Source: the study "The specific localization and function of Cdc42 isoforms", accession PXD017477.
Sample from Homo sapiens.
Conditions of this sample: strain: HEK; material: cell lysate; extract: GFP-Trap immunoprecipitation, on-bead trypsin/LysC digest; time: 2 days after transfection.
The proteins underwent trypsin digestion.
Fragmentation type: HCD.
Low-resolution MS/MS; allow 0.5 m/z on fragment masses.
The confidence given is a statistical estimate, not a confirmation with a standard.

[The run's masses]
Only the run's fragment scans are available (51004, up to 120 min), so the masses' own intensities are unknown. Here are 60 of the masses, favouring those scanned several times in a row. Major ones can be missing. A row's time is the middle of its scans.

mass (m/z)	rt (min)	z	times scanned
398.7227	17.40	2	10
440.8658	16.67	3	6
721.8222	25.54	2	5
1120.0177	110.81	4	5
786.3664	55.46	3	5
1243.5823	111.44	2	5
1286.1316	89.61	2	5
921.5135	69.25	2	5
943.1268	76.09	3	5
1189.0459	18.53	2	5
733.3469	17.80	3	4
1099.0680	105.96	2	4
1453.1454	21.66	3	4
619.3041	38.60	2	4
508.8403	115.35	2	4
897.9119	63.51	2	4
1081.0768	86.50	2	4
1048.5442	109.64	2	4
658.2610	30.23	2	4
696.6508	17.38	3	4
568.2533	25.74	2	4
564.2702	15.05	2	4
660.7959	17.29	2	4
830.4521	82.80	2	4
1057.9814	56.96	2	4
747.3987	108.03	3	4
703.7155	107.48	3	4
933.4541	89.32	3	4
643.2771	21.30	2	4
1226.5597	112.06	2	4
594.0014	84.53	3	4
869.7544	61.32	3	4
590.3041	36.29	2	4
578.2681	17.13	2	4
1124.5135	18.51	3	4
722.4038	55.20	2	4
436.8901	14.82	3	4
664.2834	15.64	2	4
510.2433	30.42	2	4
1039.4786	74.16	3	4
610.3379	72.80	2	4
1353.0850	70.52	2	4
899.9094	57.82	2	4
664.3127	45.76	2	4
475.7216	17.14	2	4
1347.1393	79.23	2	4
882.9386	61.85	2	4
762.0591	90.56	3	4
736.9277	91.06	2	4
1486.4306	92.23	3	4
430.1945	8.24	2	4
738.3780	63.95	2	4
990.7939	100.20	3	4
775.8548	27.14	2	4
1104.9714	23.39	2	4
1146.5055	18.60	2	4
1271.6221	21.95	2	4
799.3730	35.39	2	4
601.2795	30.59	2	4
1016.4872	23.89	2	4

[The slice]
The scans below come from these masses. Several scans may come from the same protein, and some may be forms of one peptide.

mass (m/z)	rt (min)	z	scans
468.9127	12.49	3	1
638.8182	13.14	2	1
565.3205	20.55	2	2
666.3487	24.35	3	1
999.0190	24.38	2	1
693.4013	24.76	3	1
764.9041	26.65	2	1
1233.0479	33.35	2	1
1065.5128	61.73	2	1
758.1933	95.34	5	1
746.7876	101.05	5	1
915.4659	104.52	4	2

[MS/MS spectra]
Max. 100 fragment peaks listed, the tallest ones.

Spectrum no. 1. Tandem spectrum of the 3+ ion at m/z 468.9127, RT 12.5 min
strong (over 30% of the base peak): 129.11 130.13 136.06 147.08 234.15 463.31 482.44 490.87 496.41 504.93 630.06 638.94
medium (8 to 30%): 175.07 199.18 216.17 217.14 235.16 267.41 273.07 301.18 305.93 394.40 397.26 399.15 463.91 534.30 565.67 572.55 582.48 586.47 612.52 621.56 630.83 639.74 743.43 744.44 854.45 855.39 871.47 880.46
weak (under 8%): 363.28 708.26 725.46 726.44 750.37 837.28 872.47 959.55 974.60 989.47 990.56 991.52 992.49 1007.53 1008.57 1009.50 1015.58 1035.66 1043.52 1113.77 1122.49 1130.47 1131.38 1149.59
Fragment ions:
mz,ion
129.11,y(1)-H2O
136.06,Y immonium
147.08,y(1)
199.18,y(3)²⁺
216.17,y(2)-H2O
234.15,y(2)
397.26,y(3)
463.31,prec-H2O³⁺
504.93,b(8)²⁺
534.30,y(4)
582.48,y(9)²⁺
586.47,b(9)²⁺
630.06,b(10)²⁺
638.94,y(10)²⁺
725.46,b(6)-NH3
726.44,b(6)-NH3+i
750.37,y(6)
854.45,b(7)-NH3
871.47,b(7)
872.47,b(7)+i
991.52,b(8)-NH3
992.49,b(8)-NH3+i
1007.53,y(8)
1008.57,b(8)
1009.50,b(8)+i
Putative peptide: KLREQSEHYSK
Conf.: confident
Could also be: none
From: Serine/threonine-protein kinase MRCK alpha (CDC42BPA, Q5VT25)

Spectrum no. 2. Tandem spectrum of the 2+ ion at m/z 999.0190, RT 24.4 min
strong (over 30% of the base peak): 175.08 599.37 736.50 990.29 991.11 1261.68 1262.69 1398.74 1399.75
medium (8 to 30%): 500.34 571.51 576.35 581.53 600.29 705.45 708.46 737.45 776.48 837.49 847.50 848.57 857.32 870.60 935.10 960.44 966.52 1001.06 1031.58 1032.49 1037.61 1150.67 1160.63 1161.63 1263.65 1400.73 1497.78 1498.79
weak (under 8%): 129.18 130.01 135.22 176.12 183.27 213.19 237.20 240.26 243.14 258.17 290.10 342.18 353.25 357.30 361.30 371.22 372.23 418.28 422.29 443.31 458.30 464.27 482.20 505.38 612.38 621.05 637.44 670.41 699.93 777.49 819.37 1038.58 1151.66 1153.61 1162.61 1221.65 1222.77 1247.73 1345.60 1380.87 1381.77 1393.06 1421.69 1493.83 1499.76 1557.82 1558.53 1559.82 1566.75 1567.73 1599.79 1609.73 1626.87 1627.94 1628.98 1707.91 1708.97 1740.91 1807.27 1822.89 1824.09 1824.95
Fragment ions:
mz,ion
175.08,y(1)
240.26,b(2)-H2O
258.17,b(2)
290.10,y(2)
353.25,b(3)-H2O
371.22,b(3)
418.28,y(3)
482.20,b(4)-H2O
500.34,b(4)
505.38,y(4)
571.51,a(5)
576.35,y(5)
599.37,b(5)
600.29,b(5)+i
699.93,y(13)²⁺
705.45,y(6)
708.46,a(6)
736.50,b(6)
737.45,b(6)+i
776.48,y(7)
777.49,y(7)+i
819.37,b(7)-H2O
837.49,b(7)
847.50,y(8)
848.57,y(8)+i
870.60,y(16)²⁺
935.10,y(17)²⁺
960.44,y(9)
966.52,b(8)
990.29,prec-H2O²⁺
1031.58,y(10)
1032.49,y(10)+i
1037.61,b(9)
1038.58,b(9)+i
1150.67,b(10)
1151.66,b(10)+i
1160.63,y(11)
1161.63,y(11)+i
1221.65,b(11)
1222.77,b(11)+i
1261.68,y(12)
1262.69,y(12)+i
1380.87,y(13)-H2O
1398.74,y(13)
1399.75,y(13)+i
1421.69,b(13)
1497.78,y(14)
1626.87,y(15)
1707.91,b(16)
1708.97,b(16)+i
1822.89,b(17)
1824.09,b(17)+i
Putative peptide: KELEVHTEALAAEASKDR
Conf.: confident
Could also be: none
From: Serine/threonine-protein kinase MRCK alpha (CDC42BPA, Q5VT25)

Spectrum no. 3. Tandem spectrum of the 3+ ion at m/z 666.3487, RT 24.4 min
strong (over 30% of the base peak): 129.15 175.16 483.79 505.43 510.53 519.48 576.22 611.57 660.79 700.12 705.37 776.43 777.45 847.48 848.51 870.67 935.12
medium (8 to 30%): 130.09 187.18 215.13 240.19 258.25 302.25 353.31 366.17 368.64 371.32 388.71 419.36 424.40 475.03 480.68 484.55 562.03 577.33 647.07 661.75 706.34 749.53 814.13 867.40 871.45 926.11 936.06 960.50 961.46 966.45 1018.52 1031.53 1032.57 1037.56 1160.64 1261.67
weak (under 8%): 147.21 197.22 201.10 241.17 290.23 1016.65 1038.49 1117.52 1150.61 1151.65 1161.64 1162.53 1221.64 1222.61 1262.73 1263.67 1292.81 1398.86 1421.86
The same neutral mass as scan 2, in a different charge state and at about the same time. The peaks in common include scan 2's y(9), y(10), y(11), y(12), y(13), y(13)²⁺, y(16)²⁺ and y(17)²⁺.
Fragment ions:
mz,ion
175.16,y(1)
240.19,b(2)-H2O
258.25,b(2)
290.23,y(2)
353.31,y(6)²⁺ or b(3)-H2O
368.64,b(6)²⁺
371.32,b(3)
388.71,y(7)²⁺
419.36,b(7)²⁺
424.40,y(8)²⁺
480.68,y(9)²⁺
483.79,b(8)²⁺
505.43,y(4)
510.53,b(9)-H2O²⁺
519.48,b(9)²⁺
576.22,y(5) or b(10)²⁺
611.57,b(11)²⁺
647.07,b(12)²⁺
700.12,y(13)²⁺
705.37,y(6)
706.34,y(6)+i
749.53,y(14)²⁺
776.43,y(7)
777.45,y(7)+i
814.13,y(15)²⁺
847.48,y(8)
848.51,y(8)+i
870.67,y(16)²⁺
926.11,y(17)-H2O²⁺
935.12,y(17)²⁺
960.50,y(9)
961.46,y(9)+i
966.45,b(8)
1031.53,y(10)
1032.57,y(10)+i
1037.56,b(9)
1038.49,b(9)+i
1150.61,b(10)
1151.65,b(10)+i
1160.64,y(11)
1161.64,y(11)+i
1221.64,b(11)
1222.61,b(11)+i
1261.67,y(12)
1262.73,y(12)+i
1292.81,b(12)
1398.86,y(13)
1421.86,b(13)
Putative peptide: KELEVHTEALAAEASKDR
Conf.: confident
Could also be: none
From: Serine/threonine-protein kinase MRCK alpha (CDC42BPA, Q5VT25)

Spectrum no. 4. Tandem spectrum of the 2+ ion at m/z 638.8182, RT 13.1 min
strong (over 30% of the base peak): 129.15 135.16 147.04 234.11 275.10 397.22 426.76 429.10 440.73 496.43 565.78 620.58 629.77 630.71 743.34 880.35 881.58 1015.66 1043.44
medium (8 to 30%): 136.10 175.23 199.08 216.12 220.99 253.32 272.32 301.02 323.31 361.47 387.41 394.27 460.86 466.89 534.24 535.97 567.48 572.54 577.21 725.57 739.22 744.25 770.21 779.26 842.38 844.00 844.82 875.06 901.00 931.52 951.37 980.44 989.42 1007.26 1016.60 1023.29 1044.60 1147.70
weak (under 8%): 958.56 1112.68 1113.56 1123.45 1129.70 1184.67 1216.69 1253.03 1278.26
Against scan 1, this peptide measures about 128.09 Da lighter. The peaks in common include scan 1's y(1), y(2), y(3), y(4) and y(8). Moved by the same mass, divided by the ion's charge: that scan's b(7) to 743.34 (b(6) here), b(8) to 880.35 (b(7) here), b(8)²⁺ to 440.73 (b(7)²⁺ here), b(10)²⁺ to 565.78 (b(9)²⁺ here).
Fragment ions:
mz,ion
129.15,y(1)-H2O
147.04,y(1)
216.12,y(2)-H2O
234.11,y(2)
323.31,y(5)-H2O²⁺
397.22,y(3)
440.73,b(7)²⁺
534.24,y(4)
565.78,b(9)²⁺
629.77,prec-H2O²⁺
743.34,b(6)
744.25,b(6)+i
880.35,b(7)
989.42,y(8)-H2O
1007.26,y(8)
1043.44,b(8)
1113.56,b(9)-NH3
Putative peptide: LREQSEHYSK
Conf.: confident
Could also be: none
From: Serine/threonine-protein kinase MRCK alpha (CDC42BPA, Q5VT25)

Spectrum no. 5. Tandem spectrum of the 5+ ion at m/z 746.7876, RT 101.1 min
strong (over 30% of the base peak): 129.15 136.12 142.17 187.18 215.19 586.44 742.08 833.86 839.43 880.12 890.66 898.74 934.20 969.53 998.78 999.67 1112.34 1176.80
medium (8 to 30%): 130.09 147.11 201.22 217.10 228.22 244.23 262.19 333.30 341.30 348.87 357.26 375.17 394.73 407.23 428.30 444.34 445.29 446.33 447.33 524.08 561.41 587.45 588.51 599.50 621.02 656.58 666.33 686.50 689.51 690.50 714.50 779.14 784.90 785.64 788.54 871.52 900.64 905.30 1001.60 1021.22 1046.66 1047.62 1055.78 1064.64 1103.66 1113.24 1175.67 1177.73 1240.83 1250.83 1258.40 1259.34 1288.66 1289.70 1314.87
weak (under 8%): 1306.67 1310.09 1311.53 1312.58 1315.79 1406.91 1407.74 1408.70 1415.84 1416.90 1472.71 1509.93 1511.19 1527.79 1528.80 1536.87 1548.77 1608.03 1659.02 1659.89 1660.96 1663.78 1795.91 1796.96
Fragment ions:
mz,ion
129.15,y(1)-H2O
136.12,Y immonium
147.11,y(1)
187.18,a(2)
215.19,b(2)
244.23,y(2)-H2O
262.19,y(2)
333.30,y(3)
428.30,y(4)-H2O
446.33,y(4)
524.08,y(9)²⁺
561.41,y(5)
666.33,y(17)³⁺
689.51,y(6)
690.50,y(6)+i
742.08,y(19)³⁺
784.90,y(20)³⁺
788.54,y(7)
839.43,y(21)³⁺
898.74,y(15)²⁺
900.64,b(8)
998.78,y(17)²⁺
1001.60,b(9)
1046.66,y(9)
1047.62,y(9)+i
1112.34,y(19)²⁺
1175.67,y(10)
1176.80,y(20)²⁺
1258.40,y(21)²⁺
1288.66,y(11)
1289.70,y(11)+i
1314.87,y(22)²⁺
1406.91,y(24)-H2O²⁺
1415.84,y(24)²⁺
1416.90,y(12)
1472.71,y(25)²⁺
1659.02,y(14)
1795.91,y(15)
1796.96,y(15)+i
Putative peptide: LTSELDKLTTLYENLSIHNQQLEEEVKDLADK
Conf.: confident
Could also be: none
From: Serine/threonine-protein kinase MRCK alpha (CDC42BPA, Q5VT25)

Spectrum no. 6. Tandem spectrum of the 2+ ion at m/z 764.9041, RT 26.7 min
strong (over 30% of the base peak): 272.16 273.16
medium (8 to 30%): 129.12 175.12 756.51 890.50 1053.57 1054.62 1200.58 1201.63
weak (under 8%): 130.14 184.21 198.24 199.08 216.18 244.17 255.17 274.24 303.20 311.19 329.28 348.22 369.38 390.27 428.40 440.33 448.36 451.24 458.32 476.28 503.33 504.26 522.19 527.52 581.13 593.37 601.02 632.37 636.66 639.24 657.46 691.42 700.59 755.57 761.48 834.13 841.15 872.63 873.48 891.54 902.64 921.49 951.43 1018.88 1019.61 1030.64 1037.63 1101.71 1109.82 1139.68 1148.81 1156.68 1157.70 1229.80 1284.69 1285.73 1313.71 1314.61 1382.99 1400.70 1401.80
Fragment ions:
mz,ion
175.12,y(1)
198.24,b(2)-H2O
216.18,b(2)
303.20,y(2)
311.19,b(3)-H2O
329.28,b(3)
390.27,y(3)
448.36,a(4)
458.32,b(4)-H2O
476.28,b(4)
503.33,y(4)
601.02,y(9)²⁺
632.37,y(5)
639.24,b(5)
657.46,y(10)²⁺
761.48,y(6)
890.50,y(7)
891.54,y(7)+i
1053.57,y(8)
1054.62,y(8)+i
1200.58,y(9)
1201.63,y(9)+i
1313.71,y(10)
1314.61,y(10)+i
1400.70,y(11)
1401.80,y(11)+i
Putative peptide: KSIFYEEELSKR
Conf.: confident
Could also be: none
From: Serine/threonine-protein kinase MRCK alpha (CDC42BPA, Q5VT25)

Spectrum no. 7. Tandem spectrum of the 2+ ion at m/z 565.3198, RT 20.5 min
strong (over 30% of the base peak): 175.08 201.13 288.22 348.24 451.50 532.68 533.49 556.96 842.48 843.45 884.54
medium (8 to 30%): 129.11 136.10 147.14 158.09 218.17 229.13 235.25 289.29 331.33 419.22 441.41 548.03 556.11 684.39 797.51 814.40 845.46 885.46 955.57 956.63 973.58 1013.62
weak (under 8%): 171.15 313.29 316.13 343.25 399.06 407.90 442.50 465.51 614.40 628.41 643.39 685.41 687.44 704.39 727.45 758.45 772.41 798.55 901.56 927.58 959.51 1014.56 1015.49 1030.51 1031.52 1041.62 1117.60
Fragment ions:
mz,ion
158.09,y(1)-NH3
175.08,y(1)
201.13,a(2)
229.13,b(2)
288.22,y(2)
316.13,b(3)
407.90,y(6)²⁺
451.50,y(7)²⁺
556.11,prec-H2O²⁺
684.39,y(5)-NH3
797.51,y(6)-NH3
798.55,y(6)-NH3+i
814.40,y(6) or a(7)
842.48,b(7)
843.45,b(7)+i
884.54,y(7)-NH3
885.46,y(7)-NH3+i
901.56,y(7)
927.58,a(8)
955.57,b(8)
956.63,b(8)+i
1013.62,y(8)-NH3
1014.56,y(8)-NH3+i
1030.51,y(8)
1031.52,y(8)+i
Putative peptide: VESLRQELR
Conf.: confident
Could also be: none
From: Serine/threonine-protein kinase MRCK alpha (CDC42BPA, Q5VT25)

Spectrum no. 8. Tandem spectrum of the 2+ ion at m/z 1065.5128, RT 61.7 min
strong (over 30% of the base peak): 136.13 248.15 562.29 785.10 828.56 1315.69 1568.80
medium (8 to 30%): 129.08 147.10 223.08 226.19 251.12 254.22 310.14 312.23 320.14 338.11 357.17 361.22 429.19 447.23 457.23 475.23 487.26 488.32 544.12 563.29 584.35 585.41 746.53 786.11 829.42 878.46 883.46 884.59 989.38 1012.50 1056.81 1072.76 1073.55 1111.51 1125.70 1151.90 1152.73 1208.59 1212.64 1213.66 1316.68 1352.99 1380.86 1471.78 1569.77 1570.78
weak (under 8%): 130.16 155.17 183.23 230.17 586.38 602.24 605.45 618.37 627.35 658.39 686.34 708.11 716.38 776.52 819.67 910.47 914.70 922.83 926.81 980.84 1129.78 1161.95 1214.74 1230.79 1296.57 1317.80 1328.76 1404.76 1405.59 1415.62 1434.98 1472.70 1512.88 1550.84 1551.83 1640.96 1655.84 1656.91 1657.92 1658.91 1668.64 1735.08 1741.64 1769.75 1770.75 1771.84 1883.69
Fragment ions:
mz,ion
129.08,y(1)-H2O
136.13,Y immonium
147.10,y(1)
230.17,y(2)-H2O
248.15,y(2)
312.23,b(3)
361.22,y(3)
447.23,a(4)
457.23,b(4)-H2O
475.23,b(4)
544.12,b(5)-H2O
562.29,b(5)
563.29,b(5)+i
618.37,y(5)
658.39,y(11)²⁺
708.11,y(12)²⁺
716.38,b(7)
746.53,y(6)
785.10,y(14)²⁺
828.56,y(15)²⁺
883.46,y(7)
884.59,y(7)+i
1012.50,y(8)
1056.81,prec-H2O²⁺
1125.70,y(9)
1212.64,y(10)
1315.69,y(11)
1316.68,y(11)+i
1471.78,y(13)
1472.70,y(13)+i
1512.88,b(14)
1550.84,y(14)-H2O
1551.83,y(14)-NH3
1568.80,y(14)
1569.77,y(14)+i
1655.84,y(15)
1656.91,y(15)+i
1769.75,b(16)
1770.75,b(16)+i
Putative peptide: [-17.0265]-QISYSPGVCSIEHQQEITK
Conf.: probable
Could also be: none
From: Serine/threonine-protein kinase MRCK alpha (CDC42BPA, Q5VT25)

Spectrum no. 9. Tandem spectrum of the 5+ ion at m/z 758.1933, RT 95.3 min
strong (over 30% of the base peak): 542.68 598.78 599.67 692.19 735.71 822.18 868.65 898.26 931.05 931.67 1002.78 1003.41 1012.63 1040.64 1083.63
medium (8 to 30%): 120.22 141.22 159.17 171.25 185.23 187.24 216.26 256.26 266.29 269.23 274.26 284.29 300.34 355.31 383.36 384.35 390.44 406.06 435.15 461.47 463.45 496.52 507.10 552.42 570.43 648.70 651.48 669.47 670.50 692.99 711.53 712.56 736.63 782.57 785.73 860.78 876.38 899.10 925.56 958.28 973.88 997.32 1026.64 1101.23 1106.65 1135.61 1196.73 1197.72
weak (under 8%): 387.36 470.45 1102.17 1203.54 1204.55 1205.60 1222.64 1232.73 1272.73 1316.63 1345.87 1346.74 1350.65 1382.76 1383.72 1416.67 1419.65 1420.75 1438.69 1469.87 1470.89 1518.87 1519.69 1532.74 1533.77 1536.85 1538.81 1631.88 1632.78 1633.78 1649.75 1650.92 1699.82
Fragment ions:
mz,ion
120.22,F immonium
141.22,b(2)-H2O
159.17,b(2)
269.23,b(3)-H2O
390.44,y(3)
406.06,y(7)²⁺
461.47,y(4)
463.45,y(8)²⁺
507.10,y(9)²⁺
542.68,y(10)²⁺
552.42,b(6)-H2O
570.43,b(6)
598.78,y(11)²⁺
648.70,y(12)²⁺
651.48,b(7)-H2O
669.47,b(7)
670.50,b(7)+i
692.19,y(13)²⁺
711.53,y(6)
712.56,y(6)+i
735.71,y(14)²⁺
782.57,b(8)
822.18,y(22)³⁺
898.26,y(24)³⁺
925.56,y(8)
931.05,y(25)³⁺
973.88,y(26)³⁺
1002.78,y(27)³⁺
1012.63,y(9)
1040.64,y(28)³⁺
1083.63,y(10)
1101.23,b(20)-H2O²⁺
1106.65,y(30)³⁺
1135.61,y(31)³⁺
1196.73,y(11)
1197.72,y(11)+i
1382.76,y(13)
1383.72,y(13)+i
1469.87,y(14)
1470.89,y(14)+i
Putative peptide: ASQPSVVISQVIDMRDEEFSVSSVLASDVIHASRK
Conf.: confident
Could also be: none
From: Serine/threonine-protein kinase MRCK alpha (CDC42BPA, Q5VT25)

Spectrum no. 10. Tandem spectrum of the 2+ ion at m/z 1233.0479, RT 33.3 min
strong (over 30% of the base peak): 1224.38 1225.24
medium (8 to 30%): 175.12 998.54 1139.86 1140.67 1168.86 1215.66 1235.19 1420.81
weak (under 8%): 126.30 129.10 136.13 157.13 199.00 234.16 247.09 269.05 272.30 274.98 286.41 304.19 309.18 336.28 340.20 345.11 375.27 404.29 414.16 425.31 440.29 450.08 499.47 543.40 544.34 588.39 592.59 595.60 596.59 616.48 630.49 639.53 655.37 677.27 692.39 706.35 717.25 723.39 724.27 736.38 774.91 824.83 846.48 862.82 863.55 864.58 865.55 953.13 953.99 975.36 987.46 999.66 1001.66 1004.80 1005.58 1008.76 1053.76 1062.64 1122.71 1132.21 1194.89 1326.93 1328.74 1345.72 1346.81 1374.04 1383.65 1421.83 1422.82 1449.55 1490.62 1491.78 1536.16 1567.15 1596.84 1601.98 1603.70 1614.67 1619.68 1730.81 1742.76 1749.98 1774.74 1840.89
Fragment ions:
mz,ion
136.13,Y immonium
175.12,y(1)
304.19,y(2)
706.35,y(5)-NH3
717.25,b(6)
723.39,y(5)
724.27,y(5)+i
846.48,b(7)
953.13,y(14)²⁺
975.36,b(8)
998.54,y(7)
999.66,y(7)+i
1168.86,y(18)²⁺
1224.38,prec-H2O²⁺
1449.55,b(12)-H2O
1490.62,y(11)
1614.67,b(13)
1619.68,y(12)
1742.76,b(14)
Putative peptide: ESQSEREEFESEFKQQYER
Conf.: confident
Could also be: none
From: Serine/threonine-protein kinase MRCK alpha (CDC42BPA, Q5VT25)

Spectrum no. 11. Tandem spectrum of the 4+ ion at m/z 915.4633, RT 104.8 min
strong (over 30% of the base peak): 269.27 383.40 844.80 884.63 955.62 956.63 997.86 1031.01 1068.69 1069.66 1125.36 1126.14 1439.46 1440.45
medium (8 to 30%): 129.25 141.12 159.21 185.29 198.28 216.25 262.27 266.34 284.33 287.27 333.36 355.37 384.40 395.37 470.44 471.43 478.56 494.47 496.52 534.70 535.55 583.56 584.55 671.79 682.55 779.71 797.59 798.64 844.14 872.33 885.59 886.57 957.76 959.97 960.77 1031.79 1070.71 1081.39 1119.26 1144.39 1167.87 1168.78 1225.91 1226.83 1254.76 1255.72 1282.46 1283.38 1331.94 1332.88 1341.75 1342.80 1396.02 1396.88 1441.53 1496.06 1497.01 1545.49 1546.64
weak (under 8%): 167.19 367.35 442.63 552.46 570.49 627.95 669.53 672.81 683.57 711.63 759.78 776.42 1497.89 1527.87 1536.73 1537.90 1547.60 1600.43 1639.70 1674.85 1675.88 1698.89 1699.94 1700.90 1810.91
Against scan 9, the neutral mass is about 128.11 Da lighter. Shared peaks include that scan's b(2), b(6) and b(7). Moved by the same mass: scan 9's y(3) to 262.27 (y(2) here), y(4) to 333.36 (y(3) here), y(6) to 583.56 (y(5) here), y(8) to 797.59 (y(7) here), y(9) to 884.63 (y(8) here).
Fragment ions:
mz,ion
141.12,b(2)-H2O
159.21,b(2)
167.19,y(3)²⁺
262.27,y(2)
269.27,b(3)-H2O
287.27,b(3)
333.36,y(3)
367.35,b(4)-NH3
470.44,y(4)
478.56,y(9)²⁺
552.46,b(6)-H2O
570.49,b(6)
583.56,y(5)
627.95,y(12)²⁺
669.53,b(7)
671.79,y(13)²⁺
682.55,y(6)
683.57,y(6)+i
797.59,y(7)
798.64,y(7)+i
884.63,y(8)
885.59,y(8)+i
955.62,y(9)
956.63,y(9)+i
997.86,y(27)³⁺ or b(10)
1031.01,y(28)³⁺
1068.69,y(10)
1069.66,y(10)+i
1125.36,y(31)³⁺
1167.87,y(11)
1225.91,y(22)²⁺
1254.76,y(12)
1255.72,y(12)+i
1282.46,y(23)²⁺
1331.94,y(24)²⁺
1341.75,y(13)
1342.80,y(13)+i
1396.02,y(25)²⁺
1439.46,y(26)²⁺
1496.06,y(27)²⁺
1527.87,y(15)
1545.49,y(28)²⁺
Putative peptide: ASQPSVVISQVIDMRDEEFSVSSVLASDVIHASR
Conf.: confident
Could also be: none
From: Serine/threonine-protein kinase MRCK alpha (CDC42BPA, Q5VT25)

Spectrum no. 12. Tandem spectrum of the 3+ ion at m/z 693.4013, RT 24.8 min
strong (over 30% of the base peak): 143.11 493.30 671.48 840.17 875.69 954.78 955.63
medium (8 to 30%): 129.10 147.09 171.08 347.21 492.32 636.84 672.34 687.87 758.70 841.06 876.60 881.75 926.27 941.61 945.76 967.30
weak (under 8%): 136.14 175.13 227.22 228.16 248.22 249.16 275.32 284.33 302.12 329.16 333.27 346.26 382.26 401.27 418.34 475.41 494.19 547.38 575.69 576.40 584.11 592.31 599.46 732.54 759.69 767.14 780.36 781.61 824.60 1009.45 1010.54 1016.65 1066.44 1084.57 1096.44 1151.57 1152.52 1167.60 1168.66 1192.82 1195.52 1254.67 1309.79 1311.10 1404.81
Fragment ions:
mz,ion
129.10,y(1)-H2O
136.14,Y immonium
143.11,a(2)
147.09,y(1)
171.08,b(2)
228.16,b(3)
275.32,y(2)
329.16,b(4)
382.26,b(5)-H2O
493.30,b(10)²⁺
547.38,y(10)²⁺
599.46,y(6)
636.84,y(18)³⁺
758.70,y(14)²⁺
840.17,y(15)²⁺
875.69,y(16)²⁺
926.27,y(17)²⁺
945.76,y(18)-H2O²⁺
954.78,y(18)²⁺
1192.82,y(11)
1254.67,b(12)
Putative peptide: GIGTAYEGHVRIPKPAGVKK
Conf.: confident
Could also be: none
From: Serine/threonine-protein kinase MRCK alpha (CDC42BPA, Q5VT25)

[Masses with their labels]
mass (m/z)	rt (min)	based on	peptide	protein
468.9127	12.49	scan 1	KLREQSEHYSK	CDC42BPA
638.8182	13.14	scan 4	LREQSEHYSK	CDC42BPA
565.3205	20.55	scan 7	VESLRQELR	CDC42BPA
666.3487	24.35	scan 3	KELEVHTEALAAEASKDR	CDC42BPA
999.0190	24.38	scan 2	KELEVHTEALAAEASKDR	CDC42BPA
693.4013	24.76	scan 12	GIGTAYEGHVRIPKPAGVKK	CDC42BPA
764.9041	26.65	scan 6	KSIFYEEELSKR	CDC42BPA
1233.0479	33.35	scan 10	ESQSEREEFESEFKQQYER	CDC42BPA
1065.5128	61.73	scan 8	[-17.0265]-QISYSPGVCSIEHQQEITK	CDC42BPA
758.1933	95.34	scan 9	ASQPSVVISQVIDMRDEEFSVSSVLASDVIHASRK	CDC42BPA
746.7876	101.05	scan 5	LTSELDKLTTLYENLSIHNQQLEEEVKDLADK	CDC42BPA
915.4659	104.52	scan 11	ASQPSVVISQVIDMRDEEFSVSSVLASDVIHASR	CDC42BPA

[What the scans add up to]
- Scans 1, 2, 3, 4, 5, 6, 7, 8, 9, 10, 11 and 12: 11 peptides of Serine/threonine-protein kinase MRCK alpha (CDC42BPA, Q5VT25). These scans cover residues 614-622, 629-657, 670-688, 696-707, 749-767, 779-810, 1080-1099 and 1123-1157 of its 1732 residues.